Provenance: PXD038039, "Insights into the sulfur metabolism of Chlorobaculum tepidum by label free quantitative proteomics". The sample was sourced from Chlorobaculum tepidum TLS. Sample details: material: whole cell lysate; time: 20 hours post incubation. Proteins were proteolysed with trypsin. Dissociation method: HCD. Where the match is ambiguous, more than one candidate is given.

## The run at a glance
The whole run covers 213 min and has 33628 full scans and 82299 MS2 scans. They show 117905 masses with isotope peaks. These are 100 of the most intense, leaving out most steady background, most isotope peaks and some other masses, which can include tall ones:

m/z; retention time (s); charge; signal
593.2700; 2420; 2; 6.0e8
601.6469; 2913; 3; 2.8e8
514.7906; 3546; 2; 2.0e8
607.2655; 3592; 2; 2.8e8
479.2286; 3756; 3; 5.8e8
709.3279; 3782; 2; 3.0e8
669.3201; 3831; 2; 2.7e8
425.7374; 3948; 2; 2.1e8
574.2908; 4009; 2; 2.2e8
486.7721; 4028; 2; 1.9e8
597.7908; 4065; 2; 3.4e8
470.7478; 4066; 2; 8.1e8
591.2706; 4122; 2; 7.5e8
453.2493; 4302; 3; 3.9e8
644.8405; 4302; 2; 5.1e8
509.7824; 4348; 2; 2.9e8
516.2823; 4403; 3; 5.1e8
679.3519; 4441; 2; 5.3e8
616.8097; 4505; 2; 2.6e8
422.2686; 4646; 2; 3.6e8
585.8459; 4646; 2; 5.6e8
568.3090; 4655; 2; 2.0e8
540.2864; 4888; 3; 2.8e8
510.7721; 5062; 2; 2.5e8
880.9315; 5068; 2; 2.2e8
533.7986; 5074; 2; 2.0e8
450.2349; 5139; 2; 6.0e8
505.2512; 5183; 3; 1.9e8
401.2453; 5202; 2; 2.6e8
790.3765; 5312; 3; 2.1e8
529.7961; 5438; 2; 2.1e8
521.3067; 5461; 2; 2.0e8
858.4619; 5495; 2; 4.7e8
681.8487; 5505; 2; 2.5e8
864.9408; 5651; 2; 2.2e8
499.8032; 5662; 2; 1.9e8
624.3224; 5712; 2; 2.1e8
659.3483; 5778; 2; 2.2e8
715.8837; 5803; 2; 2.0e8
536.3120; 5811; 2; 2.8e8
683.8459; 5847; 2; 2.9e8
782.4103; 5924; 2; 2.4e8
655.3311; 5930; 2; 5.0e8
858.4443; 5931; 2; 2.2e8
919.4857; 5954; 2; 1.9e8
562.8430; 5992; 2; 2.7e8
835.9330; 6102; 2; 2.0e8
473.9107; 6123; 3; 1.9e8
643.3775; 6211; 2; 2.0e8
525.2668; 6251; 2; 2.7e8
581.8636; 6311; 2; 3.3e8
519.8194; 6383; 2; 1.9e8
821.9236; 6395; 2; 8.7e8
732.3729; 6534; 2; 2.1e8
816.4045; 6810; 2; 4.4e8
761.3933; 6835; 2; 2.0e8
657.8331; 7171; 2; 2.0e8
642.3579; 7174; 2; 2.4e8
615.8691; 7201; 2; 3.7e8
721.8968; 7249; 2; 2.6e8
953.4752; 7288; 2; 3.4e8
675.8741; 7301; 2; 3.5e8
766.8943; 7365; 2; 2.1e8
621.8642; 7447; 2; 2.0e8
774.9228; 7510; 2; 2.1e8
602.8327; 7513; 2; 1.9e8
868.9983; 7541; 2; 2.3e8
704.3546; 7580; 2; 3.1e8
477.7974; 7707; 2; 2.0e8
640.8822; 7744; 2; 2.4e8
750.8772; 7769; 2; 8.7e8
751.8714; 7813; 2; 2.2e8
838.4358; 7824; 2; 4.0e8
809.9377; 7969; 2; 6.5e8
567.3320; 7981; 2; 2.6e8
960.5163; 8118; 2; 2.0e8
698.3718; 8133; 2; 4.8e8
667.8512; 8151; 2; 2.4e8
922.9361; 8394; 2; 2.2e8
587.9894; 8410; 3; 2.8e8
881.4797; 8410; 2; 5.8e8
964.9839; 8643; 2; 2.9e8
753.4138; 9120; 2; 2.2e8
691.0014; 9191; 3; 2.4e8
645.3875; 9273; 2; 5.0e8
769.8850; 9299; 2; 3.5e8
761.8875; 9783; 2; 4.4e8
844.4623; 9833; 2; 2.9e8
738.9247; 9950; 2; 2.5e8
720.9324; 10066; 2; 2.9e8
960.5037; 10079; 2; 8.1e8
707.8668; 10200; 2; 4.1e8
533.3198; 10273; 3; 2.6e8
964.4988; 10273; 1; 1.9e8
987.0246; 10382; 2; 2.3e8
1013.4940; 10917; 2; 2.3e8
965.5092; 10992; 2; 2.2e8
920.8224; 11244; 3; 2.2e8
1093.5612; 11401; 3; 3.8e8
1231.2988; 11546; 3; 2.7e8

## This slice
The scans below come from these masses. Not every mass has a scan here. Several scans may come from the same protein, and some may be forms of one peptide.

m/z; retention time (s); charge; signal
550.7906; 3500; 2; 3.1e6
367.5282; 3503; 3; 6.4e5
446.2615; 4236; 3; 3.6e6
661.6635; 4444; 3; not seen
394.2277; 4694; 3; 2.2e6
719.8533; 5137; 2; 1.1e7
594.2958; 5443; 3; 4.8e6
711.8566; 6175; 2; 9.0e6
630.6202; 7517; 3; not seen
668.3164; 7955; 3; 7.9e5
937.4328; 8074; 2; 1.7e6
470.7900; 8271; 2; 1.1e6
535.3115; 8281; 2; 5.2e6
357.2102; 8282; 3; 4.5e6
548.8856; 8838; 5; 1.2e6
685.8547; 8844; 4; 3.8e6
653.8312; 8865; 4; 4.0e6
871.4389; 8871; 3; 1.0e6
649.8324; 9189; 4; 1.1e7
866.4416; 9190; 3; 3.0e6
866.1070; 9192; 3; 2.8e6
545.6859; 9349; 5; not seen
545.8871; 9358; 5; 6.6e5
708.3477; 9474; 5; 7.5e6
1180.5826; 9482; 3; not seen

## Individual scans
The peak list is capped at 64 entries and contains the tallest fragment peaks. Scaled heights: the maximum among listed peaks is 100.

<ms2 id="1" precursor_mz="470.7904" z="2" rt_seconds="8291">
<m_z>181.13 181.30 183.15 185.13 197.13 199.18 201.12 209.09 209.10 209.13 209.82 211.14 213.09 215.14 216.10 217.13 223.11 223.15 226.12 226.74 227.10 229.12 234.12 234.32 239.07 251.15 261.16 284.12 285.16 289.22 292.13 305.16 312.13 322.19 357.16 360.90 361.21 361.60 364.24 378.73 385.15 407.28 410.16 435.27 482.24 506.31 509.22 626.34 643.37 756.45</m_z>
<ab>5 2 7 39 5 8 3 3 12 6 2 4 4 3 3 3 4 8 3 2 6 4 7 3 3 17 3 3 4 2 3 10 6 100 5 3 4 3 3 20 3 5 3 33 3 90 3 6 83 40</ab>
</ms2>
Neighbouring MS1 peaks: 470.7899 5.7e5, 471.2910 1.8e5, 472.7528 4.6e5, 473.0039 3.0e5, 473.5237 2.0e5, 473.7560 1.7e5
Fragment annotation: 322.19 [y2] | 643.37 [y5] | 756.45 [y6] | 378.73 [y6^2+] | 185.13 [b2] | 435.27 [b4] | 506.31 [b5] | 305.16 [y2-17] | 626.34 [y5-17] | 407.28 [a4] | 209.10 [internal HA] | 223.15 [internal LH-28] | 251.15 [internal LH] | 261.16 [internal LF] | 364.24 [internal LLH]
Proposed peptide: ALLHALFR
Conf.: 98%
Source protein: Sulfate adenylyltransferase (sat, Q8KE30)

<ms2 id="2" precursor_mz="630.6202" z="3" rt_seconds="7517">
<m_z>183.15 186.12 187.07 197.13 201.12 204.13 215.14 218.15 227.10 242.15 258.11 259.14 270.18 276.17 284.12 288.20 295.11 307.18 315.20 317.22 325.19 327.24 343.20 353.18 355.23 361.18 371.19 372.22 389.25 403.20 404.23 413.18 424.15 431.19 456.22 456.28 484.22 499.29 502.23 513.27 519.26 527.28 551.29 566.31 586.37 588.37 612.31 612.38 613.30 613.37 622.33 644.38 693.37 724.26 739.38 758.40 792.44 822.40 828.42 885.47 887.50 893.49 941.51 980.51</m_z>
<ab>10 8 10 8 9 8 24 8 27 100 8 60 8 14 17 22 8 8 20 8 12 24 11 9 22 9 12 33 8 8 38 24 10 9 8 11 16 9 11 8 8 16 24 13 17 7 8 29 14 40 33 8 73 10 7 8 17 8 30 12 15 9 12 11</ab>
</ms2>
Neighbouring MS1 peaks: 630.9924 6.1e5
Fragment annotation: 276.17 [y2] | 404.23 [y3] | 551.29 [y4] | 622.33 [y5] | 693.37 [y6] | 792.44 [y7] | 893.49 [y8] | 980.51 [y9] | 612.31 [y11^2+] | 295.11 [b2] | 424.15 [b3] | 724.26 [b6] | 259.14 [y2-17] | 242.15 [internal VAA] | 343.20 [internal TVAA]
Proposed peptide: M(ox)FEENGWSTVAAFQTR
Conf.: 99%
Source protein: Sulfate adenylyltransferase (sat, Q8KE30)

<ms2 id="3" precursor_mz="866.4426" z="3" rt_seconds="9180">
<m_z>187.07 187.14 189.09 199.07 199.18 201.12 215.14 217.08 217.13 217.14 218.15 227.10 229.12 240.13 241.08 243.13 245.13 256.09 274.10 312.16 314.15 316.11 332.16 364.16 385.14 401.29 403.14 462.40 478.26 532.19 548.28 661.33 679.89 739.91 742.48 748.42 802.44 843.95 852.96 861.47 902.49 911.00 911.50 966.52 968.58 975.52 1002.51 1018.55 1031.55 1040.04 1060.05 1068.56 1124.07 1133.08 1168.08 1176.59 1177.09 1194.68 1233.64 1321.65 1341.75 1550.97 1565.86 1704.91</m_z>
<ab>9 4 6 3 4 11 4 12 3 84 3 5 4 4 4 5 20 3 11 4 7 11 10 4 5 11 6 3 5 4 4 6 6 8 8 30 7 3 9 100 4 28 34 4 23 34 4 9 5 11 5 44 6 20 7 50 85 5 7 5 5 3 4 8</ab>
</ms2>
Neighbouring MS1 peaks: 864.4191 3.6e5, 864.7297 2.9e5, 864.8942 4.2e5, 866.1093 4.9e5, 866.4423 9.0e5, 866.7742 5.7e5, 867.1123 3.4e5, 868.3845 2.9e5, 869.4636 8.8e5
Fragment annotation: 401.29 [y3] | 742.48 [y6] | 968.58 [y8] | 679.89 [y11^2+] | 748.42 [y12^2+] | 861.47 [y14^2+] | 911.00 [y15^2+] | 975.52 [y16^2+] | 1040.04 [y17^2+] | 1068.56 [y18^2+] | 1133.08 [y19^2+] | 1176.59 [y20^2+] | 245.13 [b2] | 332.16 [b3] | 1194.68 [y10-17] | 1341.75 [y11-17] | 739.91 [y12-17^2+] | 1704.91 [y14-17] | 852.96 [y14-17^2+] | 902.49 [y15-17^2+] | 966.52 [y16-18^2+] | 1060.05 [y18-17^2+] | 1124.07 [y19-18^2+] | 1168.08 [y20-17^2+] | 314.15 [b3-18] | 217.14 [a2] | 187.07 [internal EG] | 189.09 [internal SE-28] | 199.07 [internal SE-18] | 201.12 [internal LS] | 215.14 [internal LE-28] | 217.08 [internal SE] | 227.10 [internal PE] | 229.12 [internal EV] | 243.13 [internal LE] | 256.09 [internal SEG-18] | 274.10 [internal SEG] | 316.11 [internal EGE] | 364.16 [internal PEH] | 403.14 [internal SEGE] | 911.50 [y15^2+ iso1] | 1177.09 [y20^2+ iso1]
Proposed peptide: MLSEGEEVPEHFSRPEVLEILR with an M+1 precursor
Conf.: 99%
Source protein: Sulfate adenylyltransferase (sat, Q8KE30)

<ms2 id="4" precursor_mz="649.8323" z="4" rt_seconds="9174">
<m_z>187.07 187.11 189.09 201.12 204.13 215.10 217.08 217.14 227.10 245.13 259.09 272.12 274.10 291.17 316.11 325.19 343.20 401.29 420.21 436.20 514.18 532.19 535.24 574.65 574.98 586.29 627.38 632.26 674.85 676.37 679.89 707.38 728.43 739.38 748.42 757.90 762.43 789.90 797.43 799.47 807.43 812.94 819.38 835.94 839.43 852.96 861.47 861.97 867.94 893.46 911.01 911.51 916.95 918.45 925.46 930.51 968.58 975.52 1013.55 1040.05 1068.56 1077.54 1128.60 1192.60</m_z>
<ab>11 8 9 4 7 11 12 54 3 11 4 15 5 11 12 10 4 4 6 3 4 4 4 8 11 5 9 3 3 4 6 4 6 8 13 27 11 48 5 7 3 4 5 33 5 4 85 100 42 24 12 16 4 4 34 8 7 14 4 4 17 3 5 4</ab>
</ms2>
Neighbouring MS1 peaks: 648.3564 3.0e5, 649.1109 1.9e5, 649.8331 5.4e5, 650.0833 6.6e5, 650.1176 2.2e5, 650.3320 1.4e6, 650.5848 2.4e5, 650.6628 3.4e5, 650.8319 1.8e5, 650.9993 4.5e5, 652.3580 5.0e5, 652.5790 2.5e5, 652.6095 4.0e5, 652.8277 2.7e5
Fragment annotation: 401.29 [y3] | 968.58 [y8] | 679.89 [y11^2+] | 748.42 [y12^2+] | 812.94 [y13^2+] | 861.47 [y14^2+] | 574.65 [y14^3+] | 911.01 [y15^2+] | 975.52 [y16^2+] | 1040.05 [y17^2+] | 1068.56 [y18^2+] | 245.13 [b2] | 852.96 [y14-17^2+] | 217.14 [a2] | 274.10 [internal SEG] | 316.11 [internal EGE] | 574.98 [y14^3+ iso1] | 861.97 [y14^2+ iso1] | 911.51 [y15^2+ iso1]
Proposed peptide: MLSEGEEVPEHFSRPEVLEILR
Conf.: 99%
Source protein: Sulfate adenylyltransferase (sat, Q8KE30)

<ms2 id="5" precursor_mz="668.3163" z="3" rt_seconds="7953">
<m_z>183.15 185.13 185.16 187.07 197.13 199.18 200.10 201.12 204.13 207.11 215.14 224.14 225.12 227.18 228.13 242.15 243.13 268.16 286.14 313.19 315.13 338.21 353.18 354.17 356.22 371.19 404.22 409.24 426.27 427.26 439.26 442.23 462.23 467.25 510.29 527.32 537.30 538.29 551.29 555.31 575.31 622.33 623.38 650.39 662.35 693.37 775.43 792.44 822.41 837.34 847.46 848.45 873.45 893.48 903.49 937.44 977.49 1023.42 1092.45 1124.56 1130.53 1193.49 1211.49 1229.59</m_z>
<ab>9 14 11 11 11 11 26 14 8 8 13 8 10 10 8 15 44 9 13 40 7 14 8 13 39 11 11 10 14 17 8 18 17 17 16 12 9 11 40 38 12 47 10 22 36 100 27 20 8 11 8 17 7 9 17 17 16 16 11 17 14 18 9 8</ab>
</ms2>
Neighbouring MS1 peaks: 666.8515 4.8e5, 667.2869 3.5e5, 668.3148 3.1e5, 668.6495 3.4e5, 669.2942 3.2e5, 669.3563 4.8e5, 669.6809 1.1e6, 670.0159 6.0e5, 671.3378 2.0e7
Relative to scan 2, the neutral mass is about 113.09 Da heavier. Shared peaks include scan 2's y3, y4, y5, y6, y7 and y8. Shifted by that mass: scan 2's b6 to 837.34 (b7 here).
Fragment annotation: 404.22 [y3] | 551.29 [y4] | 622.33 [y5] | 693.37 [y6] | 792.44 [y7] | 893.48 [y8] | 837.34 [b7] | 1023.42 [b8] | 1211.49 [b10] | 1092.45 [b9-18] | 1193.49 [b10-18] | 242.15 [internal VAA]
Proposed peptide: KMFEEN(deam)GWSTVAAFQTR
Conf.: 90%
Source protein: Sulfate adenylyltransferase (sat, Q8KE30)

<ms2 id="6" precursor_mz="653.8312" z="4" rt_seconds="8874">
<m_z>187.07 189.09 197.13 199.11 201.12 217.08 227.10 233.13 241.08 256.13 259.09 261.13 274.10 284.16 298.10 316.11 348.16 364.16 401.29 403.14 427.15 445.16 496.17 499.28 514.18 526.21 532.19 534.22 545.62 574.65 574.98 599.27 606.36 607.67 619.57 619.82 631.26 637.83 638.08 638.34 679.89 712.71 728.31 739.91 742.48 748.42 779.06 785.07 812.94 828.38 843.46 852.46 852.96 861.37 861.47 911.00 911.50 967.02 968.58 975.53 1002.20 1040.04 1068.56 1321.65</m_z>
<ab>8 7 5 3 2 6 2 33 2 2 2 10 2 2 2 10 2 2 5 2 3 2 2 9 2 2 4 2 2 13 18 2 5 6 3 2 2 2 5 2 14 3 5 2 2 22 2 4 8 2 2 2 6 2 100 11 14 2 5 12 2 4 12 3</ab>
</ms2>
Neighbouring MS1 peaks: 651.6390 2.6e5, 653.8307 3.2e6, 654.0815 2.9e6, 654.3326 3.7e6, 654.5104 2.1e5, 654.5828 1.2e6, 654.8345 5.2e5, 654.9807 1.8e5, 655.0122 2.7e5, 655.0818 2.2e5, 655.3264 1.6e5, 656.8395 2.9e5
Relative to scan 4, this peptide measures about 16.00 Da heavier. The peaks in common include scan 4's y12^2+, y13^2+, y14^2+, y14^3+, y15^2+, y16^2+, y17^2+ and y18^2+. Moved by the same mass: that scan's b2 to 261.13.
Fragment annotation: 401.29 [y3] | 742.48 [y6] | 968.58 [y8] | 606.36 [y10^2+] | 679.89 [y11^2+] | 748.42 [y12^2+] | 499.28 [y12^3+] | 812.94 [y13^2+] | 861.47 [y14^2+] | 574.65 [y14^3+] | 911.00 [y15^2+] | 607.67 [y15^3+] | 975.53 [y16^2+] | 1040.04 [y17^2+] | 1068.56 [y18^2+] | 712.71 [y18^3+] | 261.13 [b2] | 348.16 [b3] | 534.22 [b5] | 739.91 [y12-17^2+] | 852.46 [y14-18^2+] | 852.96 [y14-17^2+] | 197.13 [b2-64] | 284.16 [b3-64] | 599.27 [b6-64] | 728.31 [b7-64] | 233.13 [a2] | 637.83 [parent-64^4+] | 187.07 [internal EG] | 189.09 [internal SE-28] | 199.11 [internal PE-28] | 201.12 [internal LS] | 217.08 [internal SE] | 227.10 [internal PE] | 241.08 [internal EE-18] | 259.09 [internal EE] | 274.10 [internal SEG] | 298.10 [internal EGE-18] | 316.11 [internal EGE] | 364.16 [internal PEH] | 403.14 [internal SEGE] | 445.16 [internal EGEE] | 574.98 [y14^3+ iso1] | 638.08 [parent-64^4+ iso1] | 638.34 [parent-64^4+ iso2] | 911.50 [y15^2+ iso1]
Proposed peptide: M(ox)LSEGEEVPEHFSRPEVLEILR
Conf.: 99%
Source protein: Sulfate adenylyltransferase (sat, Q8KE30)

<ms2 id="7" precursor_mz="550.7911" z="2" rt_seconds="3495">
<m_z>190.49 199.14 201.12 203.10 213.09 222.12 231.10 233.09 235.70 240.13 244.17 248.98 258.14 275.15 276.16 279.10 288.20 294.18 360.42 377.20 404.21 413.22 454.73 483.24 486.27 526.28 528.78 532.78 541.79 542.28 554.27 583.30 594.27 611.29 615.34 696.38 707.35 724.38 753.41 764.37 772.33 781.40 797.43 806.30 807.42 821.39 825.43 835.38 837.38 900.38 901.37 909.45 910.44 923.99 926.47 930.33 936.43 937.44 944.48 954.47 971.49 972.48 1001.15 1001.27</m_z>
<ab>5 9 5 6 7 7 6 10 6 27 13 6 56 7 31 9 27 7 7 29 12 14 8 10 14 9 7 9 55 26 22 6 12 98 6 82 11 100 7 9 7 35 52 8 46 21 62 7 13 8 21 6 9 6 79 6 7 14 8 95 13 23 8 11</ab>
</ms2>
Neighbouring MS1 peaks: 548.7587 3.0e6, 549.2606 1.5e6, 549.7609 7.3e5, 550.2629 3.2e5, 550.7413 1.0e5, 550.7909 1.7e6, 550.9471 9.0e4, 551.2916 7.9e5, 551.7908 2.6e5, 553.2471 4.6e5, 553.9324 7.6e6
Fragment annotation: 276.16 [y2] | 377.20 [y3] | 781.40 [y7] | 483.24 [b3] | 554.27 [b4] | 611.29 [b5] | 724.38 [b6] | 825.43 [b7] | 413.22 [b7^2+] | 954.47 [b8] | 258.14 [y2-18] | 594.27 [b5-17] | 707.35 [b6-17] | 807.42 [b7-18] | 404.21 [b7-18^2+] | 937.44 [b8-17] | 526.28 [a4] | 583.30 [a5] | 696.38 [a6] | 797.43 [a7] | 926.47 [a8] | 541.79 [parent-18^2+] | 542.28 [parent-17^2+] | 203.10 [internal TE-28] | 213.09 [internal TE-18] | 231.10 [internal TE]
Proposed peptide: RYYAGLTEK
Conf.: 99%
Source protein: Sulfate adenylyltransferase (sat, Q8KE30)

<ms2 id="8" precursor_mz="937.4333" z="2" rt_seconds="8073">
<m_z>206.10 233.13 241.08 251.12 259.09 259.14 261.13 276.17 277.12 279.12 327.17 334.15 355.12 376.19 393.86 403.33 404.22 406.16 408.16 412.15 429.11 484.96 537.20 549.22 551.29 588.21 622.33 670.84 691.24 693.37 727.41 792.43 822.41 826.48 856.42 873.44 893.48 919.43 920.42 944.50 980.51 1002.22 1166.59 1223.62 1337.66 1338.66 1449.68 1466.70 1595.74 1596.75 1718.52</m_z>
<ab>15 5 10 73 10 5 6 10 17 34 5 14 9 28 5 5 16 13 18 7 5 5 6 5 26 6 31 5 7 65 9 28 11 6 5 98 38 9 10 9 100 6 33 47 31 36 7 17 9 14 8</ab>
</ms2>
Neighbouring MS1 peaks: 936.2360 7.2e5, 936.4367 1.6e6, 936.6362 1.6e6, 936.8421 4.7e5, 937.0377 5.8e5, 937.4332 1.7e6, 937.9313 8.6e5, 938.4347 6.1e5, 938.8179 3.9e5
Against scan 2, the neutral mass is about 15.99 Da lighter. The peaks in common include scan 2's y2, y3, y4, y5, y6, y7, y8 and y9. Shifted by that mass: that scan's b2 to 279.12, b3 to 408.16.
Fragment annotation: 276.17 [y2] | 404.22 [y3] | 551.29 [y4] | 622.33 [y5] | 693.37 [y6] | 792.43 [y7] | 893.48 [y8] | 980.51 [y9] | 1166.59 [y10] | 1223.62 [y11] | 1337.66 [y12] | 1466.70 [y13] | 1595.74 [y14] | 279.12 [b2] | 408.16 [b3] | 537.20 [b4] | 259.14 [y2-17] | 1449.68 [y13-17] | 691.24 [b6-17] | 251.12 [a2] | 241.08 [internal EE-18] | 259.09 [internal EE] | 277.12 [internal FE] | 406.16 [internal FEE] | 1338.66 [y12 iso1] | 1596.75 [y14 iso1]
Proposed peptide: MFEENGWSTVAAFQTR
Conf.: 99%
Source protein: Sulfate adenylyltransferase (sat, Q8KE30)

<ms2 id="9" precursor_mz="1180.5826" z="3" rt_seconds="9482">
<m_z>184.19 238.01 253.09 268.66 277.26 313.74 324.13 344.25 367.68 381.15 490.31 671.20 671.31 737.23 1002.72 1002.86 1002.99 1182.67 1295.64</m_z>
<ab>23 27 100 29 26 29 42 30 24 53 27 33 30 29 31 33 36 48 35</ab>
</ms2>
Fragment annotation: 1182.67 [y11] | 253.09 [b2] | 324.13 [b3] | 381.15 [b4]
Proposed peptide: DHAGVGDYYGPFDAHHIFDQIPEGALETKPLK with an M+2 precursor
Conf.: 60%
Other candidates: another sequence or form - 40%
Source protein: Sulfate adenylyltransferase (sat, Q8KE30), if the peptide is right

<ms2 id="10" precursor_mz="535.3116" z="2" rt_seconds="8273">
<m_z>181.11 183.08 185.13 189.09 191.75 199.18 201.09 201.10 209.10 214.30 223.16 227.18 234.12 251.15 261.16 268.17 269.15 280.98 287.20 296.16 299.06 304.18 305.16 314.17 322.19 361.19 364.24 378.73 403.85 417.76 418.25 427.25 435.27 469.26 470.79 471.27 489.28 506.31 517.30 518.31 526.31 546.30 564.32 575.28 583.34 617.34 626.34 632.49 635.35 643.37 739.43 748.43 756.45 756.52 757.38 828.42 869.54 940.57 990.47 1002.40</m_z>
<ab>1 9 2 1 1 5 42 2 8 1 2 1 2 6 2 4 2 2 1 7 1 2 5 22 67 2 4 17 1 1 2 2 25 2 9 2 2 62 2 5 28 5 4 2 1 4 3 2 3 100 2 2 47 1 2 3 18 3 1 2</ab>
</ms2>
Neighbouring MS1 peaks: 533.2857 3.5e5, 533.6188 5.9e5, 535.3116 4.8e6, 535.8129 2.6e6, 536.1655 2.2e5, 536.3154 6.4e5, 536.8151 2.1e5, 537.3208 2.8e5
Against scan 1, the neutral mass is about 129.04 Da heavier. The peaks in common include scan 1's y2, y5, y6 and y6^2+. Shifted by that mass: that scan's b2 to 314.17 (b3 here), b4 to 564.32 (b5 here), b5 to 635.35 (b6 here).
Fragment annotation: 322.19 [y2] | 435.27 [y3] | 506.31 [y4] | 643.37 [y5] | 756.45 [y6] | 378.73 [y6^2+] | 869.54 [y7] | 940.57 [y8] | 470.79 [y8^2+] | 201.09 [b2] | 314.17 [b3] | 427.25 [b4] | 564.32 [b5] | 635.35 [b6] | 748.43 [b7] | 304.18 [y2-18] | 305.16 [y2-17] | 418.25 [y3-17] | 489.28 [y4-17] | 626.34 [y5-17] | 739.43 [y6-17] | 183.08 [b2-18] | 296.16 [b3-18] | 546.30 [b5-18] | 617.34 [b6-18] | 526.31 [parent-18^2+] | 181.11 [internal HA-28] | 185.13 [internal AL] | 199.18 [internal LL-28] | 209.10 [internal HA] | 223.16 [internal LH-28] | 227.18 [internal LL] | 251.15 [internal LH] | 261.16 [internal LF] | 364.24 [internal LLH] | 469.26 [internal HALF]
Proposed peptide: EALLHALFR
Conf.: 99%
Source protein: Sulfate adenylyltransferase (sat, Q8KE30)

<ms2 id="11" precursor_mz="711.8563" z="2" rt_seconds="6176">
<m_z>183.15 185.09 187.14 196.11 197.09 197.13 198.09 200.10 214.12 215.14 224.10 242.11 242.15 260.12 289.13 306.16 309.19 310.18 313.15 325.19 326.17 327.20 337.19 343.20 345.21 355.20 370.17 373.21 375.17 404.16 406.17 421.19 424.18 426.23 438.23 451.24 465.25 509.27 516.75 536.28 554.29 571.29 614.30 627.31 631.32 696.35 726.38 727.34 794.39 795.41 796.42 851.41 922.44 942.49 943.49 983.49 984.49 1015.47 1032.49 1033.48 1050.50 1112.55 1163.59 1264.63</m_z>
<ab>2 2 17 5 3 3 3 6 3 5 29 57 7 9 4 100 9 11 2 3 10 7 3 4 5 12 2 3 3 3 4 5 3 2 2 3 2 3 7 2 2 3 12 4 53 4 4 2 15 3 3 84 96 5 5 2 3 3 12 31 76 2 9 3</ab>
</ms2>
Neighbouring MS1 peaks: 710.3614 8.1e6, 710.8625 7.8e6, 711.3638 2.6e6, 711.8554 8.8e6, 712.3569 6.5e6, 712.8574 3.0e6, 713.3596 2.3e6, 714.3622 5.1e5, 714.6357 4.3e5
Fragment annotation: 306.16 [y2] | 421.19 [y3] | 631.32 [y5] | 794.39 [y6] | 851.41 [y7] | 922.44 [y8] | 1050.50 [y9] | 1163.59 [y10] | 1264.63 [y11] | 260.12 [b3] | 373.21 [b4] | 289.13 [y2-17] | 404.16 [y3-17] | 614.30 [y5-17] | 1032.49 [y9-18] | 1033.48 [y9-17] | 516.75 [y9-18^2+] | 242.11 [b3-18] | 355.20 [b4-18] | 554.29 [b6-18] | 345.21 [a4] | 187.14 [internal TI-28] | 197.13 [internal TI-18] | 200.10 [internal QA] | 215.14 [internal TI] | 242.15 [internal IQ] | 325.19 [internal TIQ-18] | 326.17 [internal PLD] | 343.20 [internal TIQ]
Proposed peptide: GTTIQAGYPLDMR
Conf.: 99%
Source protein: Sulfate adenylyltransferase (sat, Q8KE30)

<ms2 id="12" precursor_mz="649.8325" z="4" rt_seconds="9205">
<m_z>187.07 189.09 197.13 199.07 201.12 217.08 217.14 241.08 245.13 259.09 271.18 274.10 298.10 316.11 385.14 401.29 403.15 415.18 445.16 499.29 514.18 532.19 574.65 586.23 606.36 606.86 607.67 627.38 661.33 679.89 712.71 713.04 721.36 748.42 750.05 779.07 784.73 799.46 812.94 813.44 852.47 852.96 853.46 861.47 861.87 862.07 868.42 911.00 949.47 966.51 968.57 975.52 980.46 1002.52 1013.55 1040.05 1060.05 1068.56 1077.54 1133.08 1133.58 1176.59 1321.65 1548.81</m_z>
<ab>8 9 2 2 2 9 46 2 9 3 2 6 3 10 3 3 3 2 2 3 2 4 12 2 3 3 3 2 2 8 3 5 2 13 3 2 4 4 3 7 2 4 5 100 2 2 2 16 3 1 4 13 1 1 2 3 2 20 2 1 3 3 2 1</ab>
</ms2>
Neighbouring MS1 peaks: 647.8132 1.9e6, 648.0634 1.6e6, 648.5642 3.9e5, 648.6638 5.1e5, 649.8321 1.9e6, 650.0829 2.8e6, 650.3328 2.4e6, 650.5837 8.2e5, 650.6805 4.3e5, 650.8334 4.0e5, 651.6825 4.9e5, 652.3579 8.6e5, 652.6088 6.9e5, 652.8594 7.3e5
Same precursor as scan 4. The peaks in common include scan 4's y12^2+, y13^2+, y14^2+, y14^3+, y15^2+, y16^2+, y17^2+ and y18^2+.
Fragment annotation: 401.29 [y3] | 968.57 [y8] | 606.36 [y10^2+] | 679.89 [y11^2+] | 748.42 [y12^2+] | 499.29 [y12^3+] | 812.94 [y13^2+] | 861.47 [y14^2+] | 574.65 [y14^3+] | 911.00 [y15^2+] | 607.67 [y15^3+] | 975.52 [y16^2+] | 1040.05 [y17^2+] | 1068.56 [y18^2+] | 712.71 [y18^3+] | 1133.08 [y19^2+] | 1176.59 [y20^2+] | 784.73 [y20^3+] | 245.13 [b2] | 271.18 [y2-17] | 852.47 [y14-18^2+] | 852.96 [y14-17^2+] | 966.51 [y16-18^2+] | 1060.05 [y18-17^2+] | 217.14 [a2] | 187.07 [internal EG] | 189.09 [internal SE-28] | 197.13 [internal VP] | 199.07 [internal SE-18] | 201.12 [internal LS] | 217.08 [internal SE] | 241.08 [internal EE-18] | 259.09 [internal EE] | 274.10 [internal SEG] | 298.10 [internal EGE-18] | 316.11 [internal EGE] | 403.15 [internal SEGE] | 415.18 [internal GEEV] | 445.16 [internal EGEE] | 606.86 [y10^2+ iso1] | 713.04 [y18^3+ iso1] | 813.44 [y13^2+ iso1] | 853.46 [y14-17^2+ iso1] | 1133.58 [y19^2+ iso1]
Proposed peptide: MLSEGEEVPEHFSRPEVLEILR
Conf.: 99%
Source protein: Sulfate adenylyltransferase (sat, Q8KE30)

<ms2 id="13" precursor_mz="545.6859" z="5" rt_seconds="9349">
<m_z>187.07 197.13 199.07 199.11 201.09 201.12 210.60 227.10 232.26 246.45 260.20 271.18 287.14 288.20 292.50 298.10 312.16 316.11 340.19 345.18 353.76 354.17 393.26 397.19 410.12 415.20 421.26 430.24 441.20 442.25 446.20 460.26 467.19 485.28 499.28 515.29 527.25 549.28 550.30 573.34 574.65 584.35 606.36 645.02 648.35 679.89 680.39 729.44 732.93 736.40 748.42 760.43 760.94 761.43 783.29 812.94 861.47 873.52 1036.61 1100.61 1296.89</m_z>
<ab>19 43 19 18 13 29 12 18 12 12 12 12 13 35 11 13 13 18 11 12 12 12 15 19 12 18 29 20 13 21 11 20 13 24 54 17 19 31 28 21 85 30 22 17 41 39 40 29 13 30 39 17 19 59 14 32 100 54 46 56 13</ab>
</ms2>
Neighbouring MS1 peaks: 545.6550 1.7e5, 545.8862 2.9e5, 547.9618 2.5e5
Compared with scan 12, the neutral mass is about 128.09 Da heavier. The peaks in common include scan 12's y10^2+, y11^2+, y12^2+, y12^3+, y13^2+, y14^2+ and y14^3+.
Fragment annotation: 288.20 [y2] | 606.36 [y10^2+] | 679.89 [y11^2+] | 748.42 [y12^2+] | 499.28 [y12^3+] | 812.94 [y13^2+] | 861.47 [y14^2+] | 574.65 [y14^3+] | 460.26 [b4] | 271.18 [y2-17] | 442.25 [b4-18] | 298.10 [internal EGE-18] | 316.11 [internal EGE] | 680.39 [y11^2+ iso1]
Proposed peptide: KMLSEGEEVPEHFSRPEVLEILR
Conf.: 90%
Source protein: Sulfate adenylyltransferase (sat, Q8KE30)

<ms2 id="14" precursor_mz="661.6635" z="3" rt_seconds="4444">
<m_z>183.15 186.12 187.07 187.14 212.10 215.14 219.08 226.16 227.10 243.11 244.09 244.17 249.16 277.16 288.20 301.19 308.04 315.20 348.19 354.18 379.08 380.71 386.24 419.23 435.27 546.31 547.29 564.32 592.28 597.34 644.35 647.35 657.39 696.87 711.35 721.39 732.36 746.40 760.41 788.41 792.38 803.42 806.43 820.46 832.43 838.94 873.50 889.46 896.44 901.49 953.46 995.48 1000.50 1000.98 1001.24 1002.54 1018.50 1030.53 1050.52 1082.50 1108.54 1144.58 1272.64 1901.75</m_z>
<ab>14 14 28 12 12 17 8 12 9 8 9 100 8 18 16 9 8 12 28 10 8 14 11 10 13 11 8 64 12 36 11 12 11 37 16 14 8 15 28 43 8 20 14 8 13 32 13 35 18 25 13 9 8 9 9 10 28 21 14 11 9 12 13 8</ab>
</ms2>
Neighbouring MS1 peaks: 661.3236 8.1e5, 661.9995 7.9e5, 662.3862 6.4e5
Fragment annotation: 792.38 [b8] | 889.46 [b9] | 1002.54 [b10]
Proposed peptide: GTTIQAGYPLDM(ox)RYAGPR
Conf.: 45%
Other candidates: another sequence or form - 55%
Source protein: Sulfate adenylyltransferase (sat, Q8KE30), if the peptide is right

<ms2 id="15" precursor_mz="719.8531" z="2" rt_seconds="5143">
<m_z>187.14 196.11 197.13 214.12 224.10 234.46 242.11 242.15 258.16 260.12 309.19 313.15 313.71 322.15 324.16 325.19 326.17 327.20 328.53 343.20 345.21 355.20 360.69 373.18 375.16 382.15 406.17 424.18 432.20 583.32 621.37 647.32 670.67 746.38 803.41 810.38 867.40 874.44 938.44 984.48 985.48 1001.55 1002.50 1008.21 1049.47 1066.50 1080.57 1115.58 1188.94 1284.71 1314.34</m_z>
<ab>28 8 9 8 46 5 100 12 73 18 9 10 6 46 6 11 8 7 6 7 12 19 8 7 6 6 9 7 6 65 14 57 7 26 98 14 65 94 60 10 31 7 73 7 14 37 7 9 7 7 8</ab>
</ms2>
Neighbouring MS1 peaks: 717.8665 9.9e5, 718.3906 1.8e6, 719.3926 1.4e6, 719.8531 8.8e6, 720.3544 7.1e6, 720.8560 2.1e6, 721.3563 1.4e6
Against scan 11, this peptide measures about 15.99 Da heavier. Recurring here: scan 11's b3. Shifted by that mass: scan 11's y2 to 322.15, y5 to 647.32, y6 to 810.38, y7 to 867.40, y8 to 938.44.
Fragment annotation: 322.15 [y2] | 647.32 [y5] | 810.38 [y6] | 867.40 [y7] | 938.44 [y8] | 1066.50 [y9] | 260.12 [b3] | 258.16 [y2-64] | 373.18 [y3-64] | 583.32 [y5-64] | 746.38 [y6-64] | 803.41 [y7-64] | 874.44 [y8-64] | 1002.50 [y9-64] | 1049.47 [y9-17] | 1115.58 [y10-64] | 242.11 [b3-18] | 355.20 [b4-18] | 325.19 [internal TIQ-18] | 326.17 [internal PLD] | 343.20 [internal TIQ]
Proposed peptide: GTTIQAGYPLDM(ox)R
Conf.: 99%
Source protein: Sulfate adenylyltransferase (sat, Q8KE30)

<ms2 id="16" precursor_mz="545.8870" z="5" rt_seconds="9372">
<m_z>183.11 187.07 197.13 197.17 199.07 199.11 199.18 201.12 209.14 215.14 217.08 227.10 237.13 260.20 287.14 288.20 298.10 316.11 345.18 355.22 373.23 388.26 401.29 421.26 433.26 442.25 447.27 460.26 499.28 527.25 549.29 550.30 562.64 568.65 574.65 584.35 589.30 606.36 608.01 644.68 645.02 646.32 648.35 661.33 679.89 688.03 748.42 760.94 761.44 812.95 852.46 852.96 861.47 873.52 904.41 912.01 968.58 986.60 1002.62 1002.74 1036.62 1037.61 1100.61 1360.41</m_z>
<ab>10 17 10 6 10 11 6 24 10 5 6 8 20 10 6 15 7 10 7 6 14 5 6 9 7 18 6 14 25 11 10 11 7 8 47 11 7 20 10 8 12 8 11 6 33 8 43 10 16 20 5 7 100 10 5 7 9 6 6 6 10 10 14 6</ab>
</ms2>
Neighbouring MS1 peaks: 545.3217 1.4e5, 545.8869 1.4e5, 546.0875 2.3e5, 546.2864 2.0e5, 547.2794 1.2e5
Fragment annotation: 288.20 [y2] | 401.29 [y3] | 968.58 [y8] | 606.36 [y10^2+] | 679.89 [y11^2+] | 748.42 [y12^2+] | 499.28 [y12^3+] | 812.95 [y13^2+] | 861.47 [y14^2+] | 574.65 [y14^3+] | 373.23 [b3] | 460.26 [b4] | 589.30 [b5] | 646.32 [b6] | 904.41 [b8] | 852.46 [y14-18^2+] | 852.96 [y14-17^2+] | 355.22 [b3-18] | 442.25 [b4-18] | 183.11 [internal LS-18] | 187.07 [internal EG] | 197.13 [internal VP] | 199.07 [internal SE-18] | 199.11 [internal PE-28] | 201.12 [internal LS] | 217.08 [internal SE] | 227.10 [internal PE] | 298.10 [internal EGE-18] | 316.11 [internal EGE]
Proposed peptide: KMLSEGEEVPEHFSRPEVLEILR with an M+1 precursor
Conf.: 99%
Source protein: Sulfate adenylyltransferase (sat, Q8KE30)

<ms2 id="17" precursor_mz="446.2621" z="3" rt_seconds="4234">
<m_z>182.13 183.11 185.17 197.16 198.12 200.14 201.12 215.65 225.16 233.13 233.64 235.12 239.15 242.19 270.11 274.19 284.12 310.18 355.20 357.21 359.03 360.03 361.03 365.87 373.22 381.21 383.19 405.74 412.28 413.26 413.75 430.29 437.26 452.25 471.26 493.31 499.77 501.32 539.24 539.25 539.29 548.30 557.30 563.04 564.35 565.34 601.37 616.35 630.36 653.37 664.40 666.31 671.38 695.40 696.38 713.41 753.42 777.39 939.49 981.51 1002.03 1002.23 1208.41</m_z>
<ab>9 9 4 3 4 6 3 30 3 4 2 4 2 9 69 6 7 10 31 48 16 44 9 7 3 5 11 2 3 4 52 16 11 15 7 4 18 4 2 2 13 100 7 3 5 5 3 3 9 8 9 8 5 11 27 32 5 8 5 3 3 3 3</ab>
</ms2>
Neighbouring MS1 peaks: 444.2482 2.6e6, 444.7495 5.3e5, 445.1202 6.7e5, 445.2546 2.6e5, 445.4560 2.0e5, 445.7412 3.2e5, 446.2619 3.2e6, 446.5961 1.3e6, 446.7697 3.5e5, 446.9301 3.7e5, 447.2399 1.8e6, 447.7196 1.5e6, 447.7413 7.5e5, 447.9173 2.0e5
Fragment annotation: 430.29 [y3] | 215.65 [y3^2+] | 616.35 [y5] | 713.41 [y6] | 357.21 [y6^2+] | 413.75 [y7^2+] | 471.26 [y8^2+] | 499.77 [y9^2+] | 548.30 [y10^2+] | 365.87 [y10^3+] | 242.19 [b2] | 412.28 [y3-18] | 413.26 [y3-17] | 695.40 [y6-18] | 696.38 [y6-17] | 981.51 [y9-17] | 539.29 [y10-18^2+] | 225.16 [b2-17] | 270.11 [internal PGD] | 284.12 [internal PAD] | 383.19 [internal PGDI]
Proposed peptide: LKPGDIPADVRR
Conf.: 99%
Source protein: Sulfate adenylyltransferase (sat, Q8KE30)

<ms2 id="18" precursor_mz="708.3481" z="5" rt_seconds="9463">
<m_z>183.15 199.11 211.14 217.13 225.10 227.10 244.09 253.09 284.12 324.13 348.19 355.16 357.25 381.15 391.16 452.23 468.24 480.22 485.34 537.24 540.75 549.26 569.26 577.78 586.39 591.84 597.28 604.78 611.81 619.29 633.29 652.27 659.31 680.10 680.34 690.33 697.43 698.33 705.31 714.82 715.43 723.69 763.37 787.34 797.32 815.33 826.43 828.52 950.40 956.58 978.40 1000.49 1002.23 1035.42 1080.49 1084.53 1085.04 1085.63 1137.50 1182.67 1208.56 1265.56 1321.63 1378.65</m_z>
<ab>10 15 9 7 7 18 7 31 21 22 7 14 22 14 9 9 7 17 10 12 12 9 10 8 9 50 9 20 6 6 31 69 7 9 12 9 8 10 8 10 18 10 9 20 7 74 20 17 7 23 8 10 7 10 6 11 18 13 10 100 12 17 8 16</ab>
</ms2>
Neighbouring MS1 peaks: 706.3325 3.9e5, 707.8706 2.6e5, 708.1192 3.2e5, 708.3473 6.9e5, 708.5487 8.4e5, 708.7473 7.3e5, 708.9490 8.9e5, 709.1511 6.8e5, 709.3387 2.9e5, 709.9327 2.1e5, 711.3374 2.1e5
Fragment annotation: 357.25 [y3] | 485.34 [y4] | 586.39 [y5] | 715.43 [y6] | 828.52 [y7] | 956.58 [y9] | 1085.63 [y10] | 1182.67 [y11] | 591.84 [y11^2+] | 253.09 [b2] | 324.13 [b3] | 381.15 [b4] | 480.22 [b5] | 537.24 [b6] | 652.27 [b7] | 815.33 [b8] | 978.40 [b9] | 1035.42 [b10] | 697.43 [y6-18] | 797.32 [b8-18] | 225.10 [a2] | 452.23 [a5] | 787.34 [a8] | 950.40 [a9] | 183.15 [internal IP-28] | 199.11 [internal PE-28] | 211.14 [internal IP] | 227.10 [internal PE] | 244.09 [internal DQ] | 284.12 [internal PEG] | 355.16 [internal PEGA] | 391.16 [internal FDQ] | 468.24 [internal QIPE] | 597.28 [internal PEGALE] | 705.31 [internal PFDAHH]
Proposed peptide: DHAGVGDYYGPFDAHHIFDQIPEGALETKPLK
Conf.: 99%
Source protein: Sulfate adenylyltransferase (sat, Q8KE30)

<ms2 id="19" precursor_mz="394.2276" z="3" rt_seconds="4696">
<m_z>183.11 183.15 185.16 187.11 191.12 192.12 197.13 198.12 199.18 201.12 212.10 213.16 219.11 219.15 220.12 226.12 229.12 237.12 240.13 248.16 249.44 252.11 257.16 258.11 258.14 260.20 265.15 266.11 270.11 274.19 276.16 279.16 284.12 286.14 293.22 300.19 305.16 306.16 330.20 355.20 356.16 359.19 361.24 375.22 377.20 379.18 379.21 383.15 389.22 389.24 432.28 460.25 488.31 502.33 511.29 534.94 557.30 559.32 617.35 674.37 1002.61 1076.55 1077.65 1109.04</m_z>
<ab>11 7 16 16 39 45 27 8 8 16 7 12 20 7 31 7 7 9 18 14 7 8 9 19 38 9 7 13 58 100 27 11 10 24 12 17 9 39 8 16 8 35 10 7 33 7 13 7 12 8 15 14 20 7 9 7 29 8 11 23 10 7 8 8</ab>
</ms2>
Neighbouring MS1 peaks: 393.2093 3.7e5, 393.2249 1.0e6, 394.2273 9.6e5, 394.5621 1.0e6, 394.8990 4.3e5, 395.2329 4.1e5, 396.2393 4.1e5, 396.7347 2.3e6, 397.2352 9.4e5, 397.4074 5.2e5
Compared with scan 17, this peptide measures about 156.10 Da lighter. Moved by the same mass, divided by the ion's charge: scan 17's y3 to 274.19 (y2 here), y5 to 460.25 (y4 here), y6 to 557.30 (y5 here), y6^2+ to 279.16 (y5^2+ here).
Fragment annotation: 274.19 [y2] | 389.22 [y3] | 460.25 [y4] | 557.30 [y5] | 279.16 [y5^2+] | 511.29 [b5] | 257.16 [y2-17]
Proposed peptide: LKPGDIPADVR
Conf.: 99%
Source protein: Sulfate adenylyltransferase (sat, Q8KE30)

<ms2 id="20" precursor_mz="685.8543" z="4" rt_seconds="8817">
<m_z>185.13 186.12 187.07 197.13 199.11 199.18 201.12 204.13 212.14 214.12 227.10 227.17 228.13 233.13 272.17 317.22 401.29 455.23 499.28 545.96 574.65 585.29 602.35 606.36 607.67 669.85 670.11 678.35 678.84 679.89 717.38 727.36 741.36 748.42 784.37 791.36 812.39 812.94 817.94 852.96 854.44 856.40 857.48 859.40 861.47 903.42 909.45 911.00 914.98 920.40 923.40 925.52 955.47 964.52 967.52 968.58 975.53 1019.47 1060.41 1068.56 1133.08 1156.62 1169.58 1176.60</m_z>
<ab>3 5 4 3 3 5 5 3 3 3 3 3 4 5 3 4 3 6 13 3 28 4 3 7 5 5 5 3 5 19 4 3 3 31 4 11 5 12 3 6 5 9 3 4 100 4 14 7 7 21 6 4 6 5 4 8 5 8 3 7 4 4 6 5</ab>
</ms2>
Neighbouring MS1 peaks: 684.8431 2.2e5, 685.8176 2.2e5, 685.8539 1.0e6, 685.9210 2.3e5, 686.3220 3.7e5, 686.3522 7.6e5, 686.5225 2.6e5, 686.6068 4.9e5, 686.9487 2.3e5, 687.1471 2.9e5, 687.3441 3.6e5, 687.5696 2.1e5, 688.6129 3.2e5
Relative to scan 13, the neutral mass is about 15.99 Da heavier. Shared peaks include scan 13's y10^2+, y11^2+, y12^2+, y12^3+, y13^2+, y14^2+ and y14^3+.
Fragment annotation: 401.29 [y3] | 968.58 [y8] | 606.36 [y10^2+] | 679.89 [y11^2+] | 748.42 [y12^2+] | 499.28 [y12^3+] | 812.94 [y13^2+] | 861.47 [y14^2+] | 574.65 [y14^3+] | 911.00 [y15^2+] | 607.67 [y15^3+] | 975.53 [y16^2+] | 1068.56 [y18^2+] | 1133.08 [y19^2+] | 1176.60 [y20^2+] | 791.36 [b7] | 920.40 [b8] | 1019.47 [b9] | 852.96 [y14-17^2+] | 212.14 [b2-64] | 727.36 [b7-64] | 856.40 [b8-64] | 955.47 [b9-64] | 669.85 [parent-64^4+] | 187.07 [internal EG] | 197.13 [internal VP] | 199.11 [internal PE-28] | 199.18 [internal IL-28] | 201.12 [internal LS] | 227.10 [internal PE] | 227.17 [internal IL] | 670.11 [parent-64^4+ iso1]
Proposed peptide: KM(ox)LSEGEEVPEHFSRPEVLEILR
Conf.: 99%
Source protein: Sulfate adenylyltransferase (sat, Q8KE30)
Probably mixed in: M(ox)IDHGENDDKIIAVAADDMSVSDIHDIGDLGK [z=5] - 204.13 [y2] | 317.22 [y3] | 602.35 [y6] | 717.38 [y7] | 854.44 [y8] | 967.52 [y9] | 1169.58 [y11]

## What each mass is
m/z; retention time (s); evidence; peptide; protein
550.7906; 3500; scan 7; RYYAGLTEK; sat
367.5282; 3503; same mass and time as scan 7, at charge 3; RYYAGLTEK; sat
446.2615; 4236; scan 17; LKPGDIPADVRR; sat
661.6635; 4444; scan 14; GTTIQAGYPLDM(ox)RYAGPR (only a guess); sat, if the peptide is right
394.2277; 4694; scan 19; LKPGDIPADVR; sat
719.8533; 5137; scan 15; GTTIQAGYPLDM(ox)R; sat
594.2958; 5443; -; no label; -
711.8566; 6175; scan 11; GTTIQAGYPLDMR; sat
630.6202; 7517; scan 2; M(ox)FEENGWSTVAAFQTR; sat
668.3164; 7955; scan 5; KMFEEN(deam)GWSTVAAFQTR; sat
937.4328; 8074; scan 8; MFEENGWSTVAAFQTR; sat
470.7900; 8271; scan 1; ALLHALFR; sat
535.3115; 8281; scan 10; EALLHALFR; sat
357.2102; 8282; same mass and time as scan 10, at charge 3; EALLHALFR; sat
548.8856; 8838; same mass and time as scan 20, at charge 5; KM(ox)LSEGEEVPEHFSRPEVLEILR; sat
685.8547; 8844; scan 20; KM(ox)LSEGEEVPEHFSRPEVLEILR; sat
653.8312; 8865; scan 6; M(ox)LSEGEEVPEHFSRPEVLEILR; sat
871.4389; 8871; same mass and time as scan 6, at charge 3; M(ox)LSEGEEVPEHFSRPEVLEILR; sat
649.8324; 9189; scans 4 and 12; MLSEGEEVPEHFSRPEVLEILR; sat
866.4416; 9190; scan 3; MLSEGEEVPEHFSRPEVLEILR with an M+1 precursor; sat
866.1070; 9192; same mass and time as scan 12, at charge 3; MLSEGEEVPEHFSRPEVLEILR; sat
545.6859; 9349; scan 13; KMLSEGEEVPEHFSRPEVLEILR; sat
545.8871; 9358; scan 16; KMLSEGEEVPEHFSRPEVLEILR with an M+1 precursor; sat
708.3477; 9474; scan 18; DHAGVGDYYGPFDAHHIFDQIPEGALETKPLK; sat
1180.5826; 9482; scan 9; DHAGVGDYYGPFDAHHIFDQIPEGALETKPLK with an M+2 precursor (uncertain); sat, if the peptide is right

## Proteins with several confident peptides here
- Scans 1, 2, 3, 4, 5, 6, 7, 8, 10, 11, 12, 13, 15, 16, 17, 18, 19 and 20: 11 peptides of Sulfate adenylyltransferase (sat, Q8KE30). These scans cover residues 184-200, 230-241, 255-267, 273-281, 294-325 and 361-392 of its 404 residues. Scans 9 and 14 may belong here too.